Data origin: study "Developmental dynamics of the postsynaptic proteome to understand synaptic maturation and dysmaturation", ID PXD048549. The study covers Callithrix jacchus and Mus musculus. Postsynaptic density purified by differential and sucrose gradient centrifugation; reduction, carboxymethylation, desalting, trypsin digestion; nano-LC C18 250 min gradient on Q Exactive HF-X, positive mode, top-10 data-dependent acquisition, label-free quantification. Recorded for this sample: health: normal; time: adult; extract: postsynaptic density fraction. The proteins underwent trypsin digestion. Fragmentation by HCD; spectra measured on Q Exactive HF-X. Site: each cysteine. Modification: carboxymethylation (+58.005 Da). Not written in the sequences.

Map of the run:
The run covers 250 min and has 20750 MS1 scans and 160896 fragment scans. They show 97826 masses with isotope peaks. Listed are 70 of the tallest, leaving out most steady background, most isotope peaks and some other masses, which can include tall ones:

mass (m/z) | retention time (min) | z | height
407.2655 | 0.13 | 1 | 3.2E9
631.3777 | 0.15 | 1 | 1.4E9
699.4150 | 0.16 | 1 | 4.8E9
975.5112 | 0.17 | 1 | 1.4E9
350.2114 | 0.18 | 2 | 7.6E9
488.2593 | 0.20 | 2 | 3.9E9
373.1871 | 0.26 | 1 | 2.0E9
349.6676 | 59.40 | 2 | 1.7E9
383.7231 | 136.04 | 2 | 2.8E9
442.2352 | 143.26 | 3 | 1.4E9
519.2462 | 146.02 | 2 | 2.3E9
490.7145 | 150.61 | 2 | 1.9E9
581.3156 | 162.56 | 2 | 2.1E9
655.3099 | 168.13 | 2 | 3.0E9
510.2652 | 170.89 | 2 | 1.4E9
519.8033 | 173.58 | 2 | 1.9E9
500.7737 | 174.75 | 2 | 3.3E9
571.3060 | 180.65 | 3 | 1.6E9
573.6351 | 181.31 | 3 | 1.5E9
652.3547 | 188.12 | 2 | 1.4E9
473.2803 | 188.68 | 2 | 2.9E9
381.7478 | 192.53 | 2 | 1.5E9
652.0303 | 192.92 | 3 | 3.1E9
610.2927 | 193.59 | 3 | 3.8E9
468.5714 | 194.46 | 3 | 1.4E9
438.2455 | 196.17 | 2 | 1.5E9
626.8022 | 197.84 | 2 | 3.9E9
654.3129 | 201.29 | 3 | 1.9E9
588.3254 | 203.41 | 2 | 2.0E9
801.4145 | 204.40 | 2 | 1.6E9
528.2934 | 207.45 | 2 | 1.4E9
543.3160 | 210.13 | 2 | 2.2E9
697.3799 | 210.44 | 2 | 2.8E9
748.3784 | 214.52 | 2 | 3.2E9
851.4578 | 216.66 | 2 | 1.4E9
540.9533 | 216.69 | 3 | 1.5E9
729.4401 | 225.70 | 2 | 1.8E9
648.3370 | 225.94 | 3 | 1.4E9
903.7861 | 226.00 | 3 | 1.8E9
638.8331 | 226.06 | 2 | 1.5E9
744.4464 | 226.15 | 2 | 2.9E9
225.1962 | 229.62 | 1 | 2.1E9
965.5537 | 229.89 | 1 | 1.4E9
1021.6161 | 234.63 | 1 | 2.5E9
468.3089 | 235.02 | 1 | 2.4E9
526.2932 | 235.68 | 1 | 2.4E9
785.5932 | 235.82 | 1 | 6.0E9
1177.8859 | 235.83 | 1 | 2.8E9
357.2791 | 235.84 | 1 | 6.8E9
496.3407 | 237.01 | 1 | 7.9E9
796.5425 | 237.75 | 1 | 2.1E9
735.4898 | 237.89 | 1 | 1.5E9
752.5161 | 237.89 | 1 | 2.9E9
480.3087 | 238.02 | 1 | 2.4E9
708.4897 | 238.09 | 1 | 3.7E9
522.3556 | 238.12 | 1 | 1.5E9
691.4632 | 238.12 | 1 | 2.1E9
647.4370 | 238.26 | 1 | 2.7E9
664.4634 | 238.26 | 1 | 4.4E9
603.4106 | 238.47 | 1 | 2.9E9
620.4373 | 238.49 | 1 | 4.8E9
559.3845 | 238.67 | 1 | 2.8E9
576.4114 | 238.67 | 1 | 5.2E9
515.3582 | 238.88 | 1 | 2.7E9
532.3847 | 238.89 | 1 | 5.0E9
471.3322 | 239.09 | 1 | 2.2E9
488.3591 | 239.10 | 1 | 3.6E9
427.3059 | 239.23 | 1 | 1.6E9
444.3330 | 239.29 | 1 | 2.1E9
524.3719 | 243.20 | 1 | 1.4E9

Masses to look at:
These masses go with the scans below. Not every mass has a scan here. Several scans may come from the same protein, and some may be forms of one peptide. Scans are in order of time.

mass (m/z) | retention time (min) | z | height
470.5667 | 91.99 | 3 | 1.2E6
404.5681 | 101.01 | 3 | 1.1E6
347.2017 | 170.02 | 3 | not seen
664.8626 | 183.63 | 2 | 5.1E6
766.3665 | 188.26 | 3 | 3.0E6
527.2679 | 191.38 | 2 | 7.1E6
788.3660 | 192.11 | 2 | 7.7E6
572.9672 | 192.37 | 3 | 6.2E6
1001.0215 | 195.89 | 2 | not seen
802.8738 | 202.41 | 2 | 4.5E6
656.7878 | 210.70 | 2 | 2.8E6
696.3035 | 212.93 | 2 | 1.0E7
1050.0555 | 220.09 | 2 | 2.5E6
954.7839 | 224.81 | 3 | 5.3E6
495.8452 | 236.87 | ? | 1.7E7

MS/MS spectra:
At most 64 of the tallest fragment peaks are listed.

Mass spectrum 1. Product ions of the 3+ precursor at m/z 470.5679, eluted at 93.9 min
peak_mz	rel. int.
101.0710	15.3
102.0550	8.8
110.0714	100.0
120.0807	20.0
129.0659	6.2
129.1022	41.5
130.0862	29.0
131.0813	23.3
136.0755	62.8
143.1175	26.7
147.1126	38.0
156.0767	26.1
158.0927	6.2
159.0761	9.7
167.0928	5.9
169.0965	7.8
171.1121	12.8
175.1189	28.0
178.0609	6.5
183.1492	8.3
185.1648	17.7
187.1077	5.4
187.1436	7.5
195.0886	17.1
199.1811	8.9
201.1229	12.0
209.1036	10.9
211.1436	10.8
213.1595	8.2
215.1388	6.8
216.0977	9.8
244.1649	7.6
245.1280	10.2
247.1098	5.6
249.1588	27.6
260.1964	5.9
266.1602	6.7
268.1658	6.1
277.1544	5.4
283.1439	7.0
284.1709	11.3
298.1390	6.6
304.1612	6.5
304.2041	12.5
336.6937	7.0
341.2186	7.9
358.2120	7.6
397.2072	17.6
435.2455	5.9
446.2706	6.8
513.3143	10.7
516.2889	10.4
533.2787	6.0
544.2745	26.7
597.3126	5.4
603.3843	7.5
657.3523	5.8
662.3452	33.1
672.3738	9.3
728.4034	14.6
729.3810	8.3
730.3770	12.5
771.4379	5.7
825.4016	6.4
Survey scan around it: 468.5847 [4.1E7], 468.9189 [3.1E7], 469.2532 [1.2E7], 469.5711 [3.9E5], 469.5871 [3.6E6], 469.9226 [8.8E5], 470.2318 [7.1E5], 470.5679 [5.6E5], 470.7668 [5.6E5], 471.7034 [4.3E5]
Interpreted peaks: imm. E at 102.0550; imm. H at 110.0714; imm. F at 120.0807; y1-18 at 129.1022; y1-17 at 130.0862; y1 at 147.1126; a2 at 167.0928; b2 at 195.0886; int. PFL at 358.2120; y7^2 at 435.2455; y5 at 603.3843
Call: GHDETEHPFLVK at M+1 (confidence 70%)

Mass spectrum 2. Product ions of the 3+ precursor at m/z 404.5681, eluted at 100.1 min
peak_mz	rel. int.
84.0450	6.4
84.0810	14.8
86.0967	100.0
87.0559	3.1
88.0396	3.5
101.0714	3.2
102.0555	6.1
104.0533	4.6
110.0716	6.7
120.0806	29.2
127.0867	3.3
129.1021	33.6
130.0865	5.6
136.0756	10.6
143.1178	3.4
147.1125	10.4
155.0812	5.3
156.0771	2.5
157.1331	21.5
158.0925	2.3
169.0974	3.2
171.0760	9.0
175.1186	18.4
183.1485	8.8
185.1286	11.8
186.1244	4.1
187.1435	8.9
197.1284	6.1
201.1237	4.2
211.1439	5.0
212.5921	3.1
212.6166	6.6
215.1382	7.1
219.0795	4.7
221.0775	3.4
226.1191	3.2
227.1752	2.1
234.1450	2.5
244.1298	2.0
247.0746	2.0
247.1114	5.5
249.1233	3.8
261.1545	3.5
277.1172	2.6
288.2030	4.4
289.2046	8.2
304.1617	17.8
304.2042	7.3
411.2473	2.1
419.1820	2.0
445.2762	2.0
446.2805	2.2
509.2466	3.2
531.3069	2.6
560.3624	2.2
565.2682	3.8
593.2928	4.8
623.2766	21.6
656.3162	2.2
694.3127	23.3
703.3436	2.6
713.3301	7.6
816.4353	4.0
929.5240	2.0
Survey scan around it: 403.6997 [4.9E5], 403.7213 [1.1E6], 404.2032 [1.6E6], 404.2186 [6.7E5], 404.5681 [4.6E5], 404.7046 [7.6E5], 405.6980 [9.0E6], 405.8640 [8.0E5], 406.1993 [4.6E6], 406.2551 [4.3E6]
Interpreted peaks: imm. E-18 at 84.0450; imm. K-17 at 84.0810; imm. L/I at 86.0967; imm. E at 102.0555; imm. H at 110.0716; imm. Y at 136.0756; y1-17 at 158.0925; b2-17 at 169.0974; y1 at 175.1186; b2 at 186.1244; y3 at 411.2473; y5 at 703.3436; y6 at 816.4353; y7 at 929.5240
Call: GKPLLEYHVR (confidence 75%)

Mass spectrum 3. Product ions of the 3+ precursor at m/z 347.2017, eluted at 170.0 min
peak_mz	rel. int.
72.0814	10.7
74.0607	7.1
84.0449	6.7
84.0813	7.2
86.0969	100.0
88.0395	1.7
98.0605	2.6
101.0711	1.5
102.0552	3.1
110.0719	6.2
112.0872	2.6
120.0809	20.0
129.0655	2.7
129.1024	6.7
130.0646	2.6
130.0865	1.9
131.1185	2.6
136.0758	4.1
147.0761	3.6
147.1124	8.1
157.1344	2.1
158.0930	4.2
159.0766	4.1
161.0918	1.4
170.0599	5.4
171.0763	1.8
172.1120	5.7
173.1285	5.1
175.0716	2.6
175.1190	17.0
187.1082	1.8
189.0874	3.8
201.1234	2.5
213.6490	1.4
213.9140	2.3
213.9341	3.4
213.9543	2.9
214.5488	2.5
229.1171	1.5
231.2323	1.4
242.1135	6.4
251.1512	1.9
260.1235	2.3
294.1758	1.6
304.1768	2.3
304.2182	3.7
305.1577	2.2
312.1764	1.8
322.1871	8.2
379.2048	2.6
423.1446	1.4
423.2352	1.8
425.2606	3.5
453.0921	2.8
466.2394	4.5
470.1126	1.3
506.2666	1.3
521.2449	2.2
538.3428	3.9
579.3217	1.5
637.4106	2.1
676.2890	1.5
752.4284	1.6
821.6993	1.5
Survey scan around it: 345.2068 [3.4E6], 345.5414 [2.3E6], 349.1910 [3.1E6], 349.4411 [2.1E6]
Interpreted peaks: imm. V at 72.0814; imm. L/I at 86.0969; imm. D at 88.0395; imm. H at 110.0719; imm. R-17 at 112.0872; a2 at 147.0761; y1-17 at 158.0930; int. SI-28 at 173.1285; b2 at 175.0716; y1 at 175.1190; int. SI at 201.1234; int. ID at 229.1171; int. LH at 251.1512; y2 at 312.1764; y3 at 425.2606; y4 at 538.3428; y5 at 637.4106
Call: SSIDVLLHR (confidence 95%)

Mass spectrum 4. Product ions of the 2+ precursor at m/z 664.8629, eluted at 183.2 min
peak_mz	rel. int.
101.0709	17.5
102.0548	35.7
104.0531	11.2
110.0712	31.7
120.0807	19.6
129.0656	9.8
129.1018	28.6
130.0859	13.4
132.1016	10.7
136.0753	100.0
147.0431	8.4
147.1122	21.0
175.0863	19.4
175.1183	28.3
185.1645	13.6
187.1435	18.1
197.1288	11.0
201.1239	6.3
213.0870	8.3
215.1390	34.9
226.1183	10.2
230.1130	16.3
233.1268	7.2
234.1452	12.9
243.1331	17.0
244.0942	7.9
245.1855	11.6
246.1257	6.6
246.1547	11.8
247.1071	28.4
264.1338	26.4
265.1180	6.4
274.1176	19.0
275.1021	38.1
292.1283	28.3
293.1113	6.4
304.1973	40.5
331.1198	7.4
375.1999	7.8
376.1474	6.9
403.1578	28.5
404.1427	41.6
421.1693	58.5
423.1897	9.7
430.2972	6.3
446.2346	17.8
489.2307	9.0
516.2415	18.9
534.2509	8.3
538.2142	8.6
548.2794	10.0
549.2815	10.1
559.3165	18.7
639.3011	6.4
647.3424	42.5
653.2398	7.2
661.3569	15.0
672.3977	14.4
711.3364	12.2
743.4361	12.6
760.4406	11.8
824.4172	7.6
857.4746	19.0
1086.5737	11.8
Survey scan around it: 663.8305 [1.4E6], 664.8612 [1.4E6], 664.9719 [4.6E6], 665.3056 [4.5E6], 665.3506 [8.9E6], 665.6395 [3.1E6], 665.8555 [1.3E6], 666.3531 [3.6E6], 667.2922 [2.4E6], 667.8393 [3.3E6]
Interpreted peaks: imm. Q at 101.0709; a1 at 102.0548; y1 at 175.1183; a2 at 215.1390; b2 at 243.1331; y2 at 246.1547; y3 at 375.1999; y4 at 446.2346; y5 at 559.3165; b6-18 at 639.3011; y6 at 672.3977; y7 at 743.4361; y8 at 857.4746; y10 at 1086.5737
Call: EITQNALLAEAR (confidence 99%)

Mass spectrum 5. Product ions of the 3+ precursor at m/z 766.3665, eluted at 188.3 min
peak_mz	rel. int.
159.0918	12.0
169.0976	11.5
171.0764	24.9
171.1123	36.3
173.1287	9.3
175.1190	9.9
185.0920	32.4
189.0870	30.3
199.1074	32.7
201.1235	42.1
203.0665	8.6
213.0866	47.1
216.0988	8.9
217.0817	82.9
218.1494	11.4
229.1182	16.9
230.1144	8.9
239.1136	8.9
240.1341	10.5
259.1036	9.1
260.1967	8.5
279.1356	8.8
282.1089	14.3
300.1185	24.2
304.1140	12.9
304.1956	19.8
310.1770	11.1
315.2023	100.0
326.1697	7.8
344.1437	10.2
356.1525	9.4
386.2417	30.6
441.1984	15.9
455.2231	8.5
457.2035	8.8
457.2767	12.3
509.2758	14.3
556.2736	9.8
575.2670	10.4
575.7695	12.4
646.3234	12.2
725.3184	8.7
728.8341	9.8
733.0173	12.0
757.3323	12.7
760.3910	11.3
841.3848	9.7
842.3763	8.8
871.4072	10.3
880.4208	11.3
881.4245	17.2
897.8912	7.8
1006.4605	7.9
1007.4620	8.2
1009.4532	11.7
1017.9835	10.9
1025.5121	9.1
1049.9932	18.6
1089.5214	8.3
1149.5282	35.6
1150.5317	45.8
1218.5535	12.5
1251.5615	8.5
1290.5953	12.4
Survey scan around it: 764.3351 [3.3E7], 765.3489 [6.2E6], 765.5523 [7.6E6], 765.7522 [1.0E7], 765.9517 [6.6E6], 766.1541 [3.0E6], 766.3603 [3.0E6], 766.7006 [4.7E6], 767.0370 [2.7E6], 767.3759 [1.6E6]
Interpreted peaks: imm. W at 159.0918; a2 at 171.1123; b2 at 199.1074; y2-17 at 201.1235; y2 at 218.1494; int. AAP at 240.1341; int. SGN at 259.1036; y3 at 315.2023; y4 at 386.2417; int. PSGNV at 455.2231; b5 at 457.2035; y5 at 457.2767; b6 at 556.2736; b7-17 at 725.3184; y13^2 at 728.8341; y15^2 at 871.4072; y19^2 at 1049.9932; y10 at 1089.5214; y11 at 1218.5535
Call: TPSGNVWVTHEEM(ox)ENLAAPAK (confidence 99%)

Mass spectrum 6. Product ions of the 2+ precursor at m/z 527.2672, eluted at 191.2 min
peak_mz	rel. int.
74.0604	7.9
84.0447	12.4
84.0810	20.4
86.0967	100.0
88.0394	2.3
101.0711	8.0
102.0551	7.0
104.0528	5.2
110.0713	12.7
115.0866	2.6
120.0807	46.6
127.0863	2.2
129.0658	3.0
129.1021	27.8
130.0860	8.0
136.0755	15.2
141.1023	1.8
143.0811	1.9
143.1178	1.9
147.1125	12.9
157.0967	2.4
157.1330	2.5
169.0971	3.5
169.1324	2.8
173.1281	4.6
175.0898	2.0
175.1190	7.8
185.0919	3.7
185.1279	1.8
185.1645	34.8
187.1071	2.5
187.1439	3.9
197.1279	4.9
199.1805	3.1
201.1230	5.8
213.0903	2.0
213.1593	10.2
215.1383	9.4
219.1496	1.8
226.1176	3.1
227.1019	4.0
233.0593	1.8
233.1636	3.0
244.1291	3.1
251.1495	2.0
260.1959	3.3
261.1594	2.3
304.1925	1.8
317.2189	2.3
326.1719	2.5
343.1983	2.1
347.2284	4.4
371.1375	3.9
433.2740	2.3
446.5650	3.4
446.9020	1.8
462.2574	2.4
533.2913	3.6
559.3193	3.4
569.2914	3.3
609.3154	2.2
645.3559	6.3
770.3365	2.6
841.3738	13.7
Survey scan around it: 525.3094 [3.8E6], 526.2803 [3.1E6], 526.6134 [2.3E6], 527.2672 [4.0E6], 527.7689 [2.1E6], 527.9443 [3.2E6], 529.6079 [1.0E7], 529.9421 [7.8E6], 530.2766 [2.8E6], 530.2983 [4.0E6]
Interpreted peaks: imm. K-17 at 84.0810; imm. L/I at 86.0967; imm. D at 88.0394; imm. F at 120.0807; y1-18 at 129.1021; y1-17 at 130.0860; y1 at 147.1125; int. IA-28 at 157.1330; int. SL-28 at 173.1281; int. IA at 185.1279; a2 at 185.1645; int. SL at 201.1230; b2 at 213.1593; int. AC at 233.0593; y2 at 260.1959; y3 at 347.2284; y4 at 462.2574; y6 at 770.3365; y7 at 841.3738
Call: VIACFDSLK (confidence 99%)

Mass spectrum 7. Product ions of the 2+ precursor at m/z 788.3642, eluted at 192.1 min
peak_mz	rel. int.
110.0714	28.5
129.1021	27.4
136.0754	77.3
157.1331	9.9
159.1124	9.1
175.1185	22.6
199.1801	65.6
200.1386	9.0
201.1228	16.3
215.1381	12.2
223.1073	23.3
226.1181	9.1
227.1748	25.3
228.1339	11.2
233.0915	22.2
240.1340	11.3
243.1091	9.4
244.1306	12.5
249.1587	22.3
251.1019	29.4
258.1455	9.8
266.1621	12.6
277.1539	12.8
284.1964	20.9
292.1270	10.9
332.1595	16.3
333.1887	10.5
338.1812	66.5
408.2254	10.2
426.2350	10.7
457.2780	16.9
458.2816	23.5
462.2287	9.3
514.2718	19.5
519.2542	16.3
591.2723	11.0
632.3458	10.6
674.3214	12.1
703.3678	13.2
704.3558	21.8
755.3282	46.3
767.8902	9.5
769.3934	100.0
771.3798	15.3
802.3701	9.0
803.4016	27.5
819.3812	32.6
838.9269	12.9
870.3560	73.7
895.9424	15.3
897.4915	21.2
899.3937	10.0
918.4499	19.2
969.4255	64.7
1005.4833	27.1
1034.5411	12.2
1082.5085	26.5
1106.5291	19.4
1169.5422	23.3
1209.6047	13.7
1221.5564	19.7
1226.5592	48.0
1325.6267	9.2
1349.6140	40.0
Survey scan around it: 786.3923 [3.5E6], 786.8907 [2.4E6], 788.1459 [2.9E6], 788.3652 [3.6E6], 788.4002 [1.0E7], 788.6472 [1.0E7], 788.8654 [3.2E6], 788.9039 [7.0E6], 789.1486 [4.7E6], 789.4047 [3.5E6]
Interpreted peaks: imm. Y at 136.0754; y1 at 175.1185; a2 at 223.1073; int. SVG-18 at 226.1181; b2-18 at 233.0915; int. GSL-18 at 240.1340; int. SVG at 244.1306; b2 at 251.1019; int. GSL at 258.1455; b3-18 at 332.1595; y2 at 338.1812; y6 at 755.3282; y7 at 870.3560; y8 at 969.4255; y9 at 1082.5085; y10 at 1169.5422; y11 at 1226.5592; y12 at 1325.6267
Call: YSVGSLVDSQSDYR (confidence 90%)
Looks chimeric with: IYQNIQDGSLDLNAAESGVQHKPSAPQGGR/4 at m/z 788.40, with b2 at 277.1539; y5 at 514.2718; b4 at 519.2542; y8 at 769.3934; y9 at 897.4915; y10 at 1034.5411

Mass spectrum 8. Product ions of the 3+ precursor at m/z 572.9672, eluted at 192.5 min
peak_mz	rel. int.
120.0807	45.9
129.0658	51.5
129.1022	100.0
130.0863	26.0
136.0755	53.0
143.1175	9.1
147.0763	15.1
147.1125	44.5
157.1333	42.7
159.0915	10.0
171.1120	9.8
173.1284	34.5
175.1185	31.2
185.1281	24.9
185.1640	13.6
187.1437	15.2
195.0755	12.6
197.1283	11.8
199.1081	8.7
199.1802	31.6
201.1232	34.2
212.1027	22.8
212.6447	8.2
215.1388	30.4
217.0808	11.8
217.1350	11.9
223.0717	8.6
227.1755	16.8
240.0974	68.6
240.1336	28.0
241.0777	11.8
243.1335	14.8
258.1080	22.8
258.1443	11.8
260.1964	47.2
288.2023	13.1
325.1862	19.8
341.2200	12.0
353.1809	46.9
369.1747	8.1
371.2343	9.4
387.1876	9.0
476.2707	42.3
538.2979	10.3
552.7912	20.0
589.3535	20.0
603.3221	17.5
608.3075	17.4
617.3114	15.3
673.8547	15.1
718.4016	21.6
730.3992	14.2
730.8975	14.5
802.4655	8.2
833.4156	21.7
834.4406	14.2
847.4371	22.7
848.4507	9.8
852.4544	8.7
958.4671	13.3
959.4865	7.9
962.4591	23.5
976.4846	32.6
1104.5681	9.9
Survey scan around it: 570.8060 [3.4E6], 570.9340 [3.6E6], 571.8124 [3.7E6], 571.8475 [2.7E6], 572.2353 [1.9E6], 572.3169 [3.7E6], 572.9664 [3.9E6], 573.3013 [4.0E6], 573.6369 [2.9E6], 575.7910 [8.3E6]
Interpreted peaks: y1-18 at 129.1022; y1-17 at 130.0863; y1 at 147.1125; b2-18 at 240.0974; b2-17 at 241.0777; b2 at 258.1080; y2 at 260.1964; b3-18 at 353.1809; int. EKE-18 at 369.1747; int. EKE at 387.1876; y4 at 476.2707; y9^2 at 552.7912; y5 at 589.3535; y10-18^2 at 608.3075; y10^2 at 617.3114; y11^2 at 673.8547; y6 at 718.4016; y12^2 at 730.3992; y12^2 iso1 at 730.8975; y7 at 847.4371; y8-18 at 958.4671; y8 at 976.4846; y9 at 1104.5681
Call: EQLLEKEEEISELK (confidence 99%)

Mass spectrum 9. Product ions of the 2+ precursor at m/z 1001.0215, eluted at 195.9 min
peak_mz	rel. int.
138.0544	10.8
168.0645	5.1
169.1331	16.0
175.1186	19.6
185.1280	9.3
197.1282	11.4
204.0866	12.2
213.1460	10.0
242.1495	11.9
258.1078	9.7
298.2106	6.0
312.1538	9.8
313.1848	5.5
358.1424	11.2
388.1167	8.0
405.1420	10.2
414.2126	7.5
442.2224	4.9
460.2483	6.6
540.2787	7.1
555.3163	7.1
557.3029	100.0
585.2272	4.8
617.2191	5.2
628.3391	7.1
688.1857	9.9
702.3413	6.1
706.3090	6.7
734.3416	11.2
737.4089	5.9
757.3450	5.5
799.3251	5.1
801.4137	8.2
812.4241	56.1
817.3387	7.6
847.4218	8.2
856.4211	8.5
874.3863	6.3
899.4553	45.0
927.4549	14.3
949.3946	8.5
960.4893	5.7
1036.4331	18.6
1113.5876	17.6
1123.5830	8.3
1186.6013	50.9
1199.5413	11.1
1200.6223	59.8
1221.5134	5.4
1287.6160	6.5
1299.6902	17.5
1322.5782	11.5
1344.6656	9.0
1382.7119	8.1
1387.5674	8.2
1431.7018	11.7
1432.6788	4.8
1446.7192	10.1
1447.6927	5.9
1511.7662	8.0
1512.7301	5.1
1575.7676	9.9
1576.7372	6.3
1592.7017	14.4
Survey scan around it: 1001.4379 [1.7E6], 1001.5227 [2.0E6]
Interpreted peaks: y1 at 175.1186; b2 at 185.1280; int. IQ at 242.1495; int. QE at 258.1078; b3 at 298.2106; int. AIQ at 313.1848; int. QEM(ox) at 405.1420; y4 at 460.2483; y5-17 at 540.2787; b5 at 555.3163; y5 at 557.3029; y6 at 628.3391; b6 at 702.3413; b7 at 801.4137; y8 at 812.4241; y9 at 899.4553; y11 at 1113.5876; y12 at 1200.6223; y13 at 1299.6902; y14 at 1446.7192; y15-64 at 1511.7662; y15 at 1575.7676
Call: LAIQEM(ox)VSLTSPSAPPTSR (confidence 99%)
Looks chimeric with: VDPVCSGTPELLSSGQAER/2 at m/z 1001.97, with b3 at 312.1538; y7 at 734.3416; b8 at 817.3387; y8 at 847.4218; y11 at 1186.6013; y13 at 1344.6656; y14 at 1431.7018

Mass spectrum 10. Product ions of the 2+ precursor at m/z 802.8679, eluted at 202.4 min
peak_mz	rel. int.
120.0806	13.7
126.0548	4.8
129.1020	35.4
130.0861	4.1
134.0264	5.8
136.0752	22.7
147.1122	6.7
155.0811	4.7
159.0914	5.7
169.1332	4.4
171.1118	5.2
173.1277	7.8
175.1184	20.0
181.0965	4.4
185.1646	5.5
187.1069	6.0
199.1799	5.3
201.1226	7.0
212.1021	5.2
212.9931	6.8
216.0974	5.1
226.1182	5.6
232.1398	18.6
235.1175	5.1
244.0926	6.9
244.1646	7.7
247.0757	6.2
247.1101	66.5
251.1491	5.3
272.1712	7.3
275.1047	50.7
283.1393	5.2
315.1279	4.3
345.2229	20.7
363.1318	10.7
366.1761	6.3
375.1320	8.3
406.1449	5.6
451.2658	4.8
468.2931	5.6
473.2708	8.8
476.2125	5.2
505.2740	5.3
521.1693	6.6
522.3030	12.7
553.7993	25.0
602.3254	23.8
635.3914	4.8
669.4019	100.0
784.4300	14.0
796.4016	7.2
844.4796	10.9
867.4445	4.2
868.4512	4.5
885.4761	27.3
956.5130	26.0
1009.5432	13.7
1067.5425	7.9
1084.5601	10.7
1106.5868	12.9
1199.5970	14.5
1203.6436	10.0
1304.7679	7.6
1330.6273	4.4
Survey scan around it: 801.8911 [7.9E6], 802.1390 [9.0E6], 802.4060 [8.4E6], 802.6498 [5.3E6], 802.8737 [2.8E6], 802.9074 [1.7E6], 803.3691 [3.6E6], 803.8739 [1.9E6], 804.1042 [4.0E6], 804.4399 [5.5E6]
Interpreted peaks: a1 at 134.0264; int. LG at 171.1118; y1 at 175.1184; int. PN at 212.1021; int. DQ-28 at 216.0974; y2 at 232.1398; int. DQ at 244.0926; int. MD at 247.0757; a2 at 247.1101; b2 at 275.1047; int. DQA at 315.1279; y3 at 345.2229; int. MDQ at 375.1320; b3 at 406.1449; b4 at 521.1693; y6 at 669.4019; y7 at 784.4300; y8-17 at 868.4512; y8 at 885.4761; y9 at 956.5130; y10-17 at 1067.5425; y11 at 1199.5970; y12 at 1330.6273
Call: CLMDQATDPNILGR (confidence 90%)

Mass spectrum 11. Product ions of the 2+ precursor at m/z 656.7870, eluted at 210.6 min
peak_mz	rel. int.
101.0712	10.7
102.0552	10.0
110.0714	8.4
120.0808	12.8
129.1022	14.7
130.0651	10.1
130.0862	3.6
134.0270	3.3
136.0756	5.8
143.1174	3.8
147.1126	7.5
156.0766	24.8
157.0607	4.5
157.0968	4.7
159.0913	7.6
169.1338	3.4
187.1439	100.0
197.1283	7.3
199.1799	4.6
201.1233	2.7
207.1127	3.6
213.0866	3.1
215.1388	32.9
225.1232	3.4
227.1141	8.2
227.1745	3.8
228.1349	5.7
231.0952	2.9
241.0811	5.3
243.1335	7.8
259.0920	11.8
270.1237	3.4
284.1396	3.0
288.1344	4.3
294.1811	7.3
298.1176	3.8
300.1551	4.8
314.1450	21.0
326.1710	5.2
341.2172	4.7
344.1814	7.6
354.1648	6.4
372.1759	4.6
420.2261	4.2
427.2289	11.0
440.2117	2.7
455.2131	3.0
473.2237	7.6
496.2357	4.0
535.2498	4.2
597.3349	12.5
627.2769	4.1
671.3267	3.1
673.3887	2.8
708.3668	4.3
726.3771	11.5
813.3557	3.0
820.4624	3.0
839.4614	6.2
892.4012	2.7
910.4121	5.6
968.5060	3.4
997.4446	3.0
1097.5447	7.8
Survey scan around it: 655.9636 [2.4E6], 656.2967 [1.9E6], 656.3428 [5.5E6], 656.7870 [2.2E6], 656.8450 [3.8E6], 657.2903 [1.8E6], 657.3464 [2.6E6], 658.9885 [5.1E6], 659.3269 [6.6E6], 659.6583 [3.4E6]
Interpreted peaks: a1 at 102.0552; imm. F at 120.0808; y1-18 at 129.1022; y1-17 at 130.0862; y1 at 147.1126; imm. W at 159.0913; a2 at 288.1344; y2 at 294.1811; b2-18 at 298.1176; y5^2 at 314.1450; y4 at 496.2357; y5 at 627.2769; y6 at 813.3557; y7-18 at 892.4012; y7 at 910.4121; y8 at 997.4446
Call: EWSPWMSDFK (confidence 99%)

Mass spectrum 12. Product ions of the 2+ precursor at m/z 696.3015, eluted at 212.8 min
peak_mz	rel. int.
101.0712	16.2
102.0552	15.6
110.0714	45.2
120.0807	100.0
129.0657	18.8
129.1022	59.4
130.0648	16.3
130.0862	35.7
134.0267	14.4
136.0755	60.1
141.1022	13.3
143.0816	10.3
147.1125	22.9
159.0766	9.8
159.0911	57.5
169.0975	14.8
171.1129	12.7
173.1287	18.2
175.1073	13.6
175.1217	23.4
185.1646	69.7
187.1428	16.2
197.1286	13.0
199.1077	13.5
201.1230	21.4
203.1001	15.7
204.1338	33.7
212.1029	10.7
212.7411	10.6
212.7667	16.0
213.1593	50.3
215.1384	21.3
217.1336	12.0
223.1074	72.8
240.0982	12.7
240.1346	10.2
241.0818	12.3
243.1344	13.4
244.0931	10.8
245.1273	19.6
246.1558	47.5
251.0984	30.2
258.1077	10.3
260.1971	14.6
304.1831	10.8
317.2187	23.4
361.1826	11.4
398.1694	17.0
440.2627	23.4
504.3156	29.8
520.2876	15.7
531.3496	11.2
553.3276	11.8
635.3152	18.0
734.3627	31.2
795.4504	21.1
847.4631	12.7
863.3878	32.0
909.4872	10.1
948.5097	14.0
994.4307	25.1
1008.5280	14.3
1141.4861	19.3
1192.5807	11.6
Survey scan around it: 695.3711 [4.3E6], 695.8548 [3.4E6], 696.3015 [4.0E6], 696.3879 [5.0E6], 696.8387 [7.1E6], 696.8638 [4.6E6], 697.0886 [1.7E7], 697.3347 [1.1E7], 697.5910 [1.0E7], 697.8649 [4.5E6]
Interpreted peaks: imm. E at 102.0552; imm. F at 120.0807; imm. Y at 136.0755; y1 at 175.1217; a2 at 223.1074; y2 at 246.1558; b2 at 251.0984; y3 at 361.1826; b3 at 398.1694; y6 at 734.3627; y7 at 863.3878; y8 at 994.4307; y9 at 1141.4861
Call: SYFMECLVDAR (confidence 99%)

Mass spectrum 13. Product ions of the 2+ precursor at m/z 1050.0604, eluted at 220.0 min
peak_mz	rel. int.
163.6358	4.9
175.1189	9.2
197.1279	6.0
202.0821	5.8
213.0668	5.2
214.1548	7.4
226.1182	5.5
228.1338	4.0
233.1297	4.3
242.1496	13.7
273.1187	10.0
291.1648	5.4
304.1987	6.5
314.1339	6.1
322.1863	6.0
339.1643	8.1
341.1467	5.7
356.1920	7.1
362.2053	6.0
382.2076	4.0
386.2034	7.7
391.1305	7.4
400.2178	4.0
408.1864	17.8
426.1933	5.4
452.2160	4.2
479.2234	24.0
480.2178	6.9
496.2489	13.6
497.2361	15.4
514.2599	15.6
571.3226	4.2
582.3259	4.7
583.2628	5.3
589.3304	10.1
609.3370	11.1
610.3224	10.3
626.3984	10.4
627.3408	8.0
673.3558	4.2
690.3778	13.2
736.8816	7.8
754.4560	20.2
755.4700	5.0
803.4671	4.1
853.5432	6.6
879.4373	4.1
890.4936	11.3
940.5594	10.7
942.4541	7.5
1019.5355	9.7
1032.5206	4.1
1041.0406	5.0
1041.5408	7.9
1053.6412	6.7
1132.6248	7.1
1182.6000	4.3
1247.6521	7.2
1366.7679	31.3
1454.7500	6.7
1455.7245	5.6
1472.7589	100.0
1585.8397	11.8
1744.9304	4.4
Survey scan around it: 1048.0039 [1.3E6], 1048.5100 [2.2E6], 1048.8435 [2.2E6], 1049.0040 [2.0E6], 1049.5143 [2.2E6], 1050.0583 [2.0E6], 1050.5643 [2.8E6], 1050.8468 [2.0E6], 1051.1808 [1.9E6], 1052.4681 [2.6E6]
Interpreted peaks: int. NS at 202.0821; a2 at 214.1548; int. PQ at 226.1182; int. LN at 228.1338; b2 at 242.1496; int. NSA at 273.1187; y3 at 291.1648; b3-17 at 339.1643; int. PQD at 341.1467; b3 at 356.1920; y4 at 362.2053; int. LNSA at 386.2034; b4-17 at 426.1933; b5-18 at 496.2489; b5-17 at 497.2361; b5 at 514.2599; y7-18 at 571.3226; y7 at 589.3304; b6-18 at 609.3370; b6-17 at 610.3224; b6 at 627.3408; y8-17 at 673.3558; y8 at 690.3778; y15^2 at 736.8816; y9 at 803.4671; y10 at 890.4936; y11 at 1019.5355; precursor-18^2 at 1041.0406; precursor-17^2 at 1041.5408; y12 at 1132.6248; y13 at 1247.6521; y15-18 at 1454.7500; y15-17 at 1455.7245; y15 at 1472.7589; y16 at 1585.8397
Call: QLNSALPQDIESLTGGLAGSK (confidence 90%)
Looks chimeric with: M(ox)DQFEGPPPNYINTYPTDLSVGAGPAILR/3 at m/z 1050.52, with y1 at 175.1189; b3 at 391.1305; y6 at 626.3984; y8 at 754.4560; y10 at 940.5594; y11 at 1053.6412; y14 at 1366.7679; y17 at 1744.9304

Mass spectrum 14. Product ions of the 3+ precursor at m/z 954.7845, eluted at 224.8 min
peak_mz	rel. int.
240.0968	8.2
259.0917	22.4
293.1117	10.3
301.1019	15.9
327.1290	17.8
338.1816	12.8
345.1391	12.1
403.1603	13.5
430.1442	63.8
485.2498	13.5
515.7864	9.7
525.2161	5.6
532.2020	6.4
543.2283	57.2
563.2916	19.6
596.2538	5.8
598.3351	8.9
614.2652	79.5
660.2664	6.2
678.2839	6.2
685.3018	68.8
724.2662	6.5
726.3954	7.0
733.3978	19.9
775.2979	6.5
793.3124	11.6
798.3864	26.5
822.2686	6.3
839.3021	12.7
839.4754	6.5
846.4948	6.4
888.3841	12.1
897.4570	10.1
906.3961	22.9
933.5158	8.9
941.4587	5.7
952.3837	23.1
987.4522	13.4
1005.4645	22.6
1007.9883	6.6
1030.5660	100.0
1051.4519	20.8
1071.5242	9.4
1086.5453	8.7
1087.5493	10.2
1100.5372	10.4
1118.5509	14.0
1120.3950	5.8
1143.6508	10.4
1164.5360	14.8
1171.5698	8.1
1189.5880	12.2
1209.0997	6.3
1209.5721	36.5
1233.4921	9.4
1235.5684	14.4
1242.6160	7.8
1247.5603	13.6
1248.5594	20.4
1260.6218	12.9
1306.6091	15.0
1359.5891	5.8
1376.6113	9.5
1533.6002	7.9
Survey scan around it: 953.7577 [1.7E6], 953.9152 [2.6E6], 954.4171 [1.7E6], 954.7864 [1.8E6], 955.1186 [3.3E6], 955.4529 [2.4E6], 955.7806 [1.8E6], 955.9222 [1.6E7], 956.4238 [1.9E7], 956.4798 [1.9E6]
Interpreted peaks: y2 at 338.1816; y9^2 at 515.7864; y4 at 563.2916; y6 at 733.3978; y8 at 933.5158; y9 at 1030.5660; y10 at 1143.6508; b10 at 1233.4921; b13 at 1533.6002
Call: AYGDM(ox)NHEWIGNEWLPSLGLPQYR (confidence 85%)

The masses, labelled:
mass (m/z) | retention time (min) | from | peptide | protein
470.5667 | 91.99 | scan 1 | GHDETEHPFLVK at M+1 (uncertain) | PRKDC, if the peptide is right
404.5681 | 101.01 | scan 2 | GKPLLEYHVR (uncertain) | PRKDC, if the peptide is right
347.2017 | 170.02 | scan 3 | SSIDVLLHR | PRKDC
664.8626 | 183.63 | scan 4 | EITQNALLAEAR | PRKDC
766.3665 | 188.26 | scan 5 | TPSGNVWVTHEEM(ox)ENLAAPAK | PPFIA2
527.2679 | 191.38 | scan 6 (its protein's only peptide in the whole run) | VIACFDSLK | Mbnl1 (or a close relative) (rests on one peptide)
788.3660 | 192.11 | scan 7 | YSVGSLVDSQSDYR | PPFIA2
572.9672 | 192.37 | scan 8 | EQLLEKEEEISELK | PPFIA2
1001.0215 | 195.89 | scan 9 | LAIQEM(ox)VSLTSPSAPPTSR | PPFIA2
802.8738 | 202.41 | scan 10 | CLMDQATDPNILGR | PRKDC
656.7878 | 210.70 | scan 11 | EWSPWMSDFK | PRKDC
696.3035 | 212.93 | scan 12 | SYFMECLVDAR | PPFIA2
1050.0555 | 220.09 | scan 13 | QLNSALPQDIESLTGGLAGSK | PPFIA2
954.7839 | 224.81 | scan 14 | AYGDM(ox)NHEWIGNEWLPSLGLPQYR | PPFIA2
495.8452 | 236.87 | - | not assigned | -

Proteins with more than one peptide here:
- Scans 3, 4, 10 and 11: 4 peptides of DNA-dependent protein kinase catalytic subunit (PRKDC, U3DPR5). These scans cover residues 2956-2967, 3120-3128, 3688-3697 and 4112-4125 of its 4134 residues. Scans 1 and 2 may belong here too.
- Scans 5, 7, 8, 9, 12, 13 and 14: 7 peptides of Liprin-alpha-2 isoform a (PPFIA2, U3E0A2). These scans cover residues 76-96, 115-128, 557-570, 959-998 and 1018-1052 of its 1260 residues.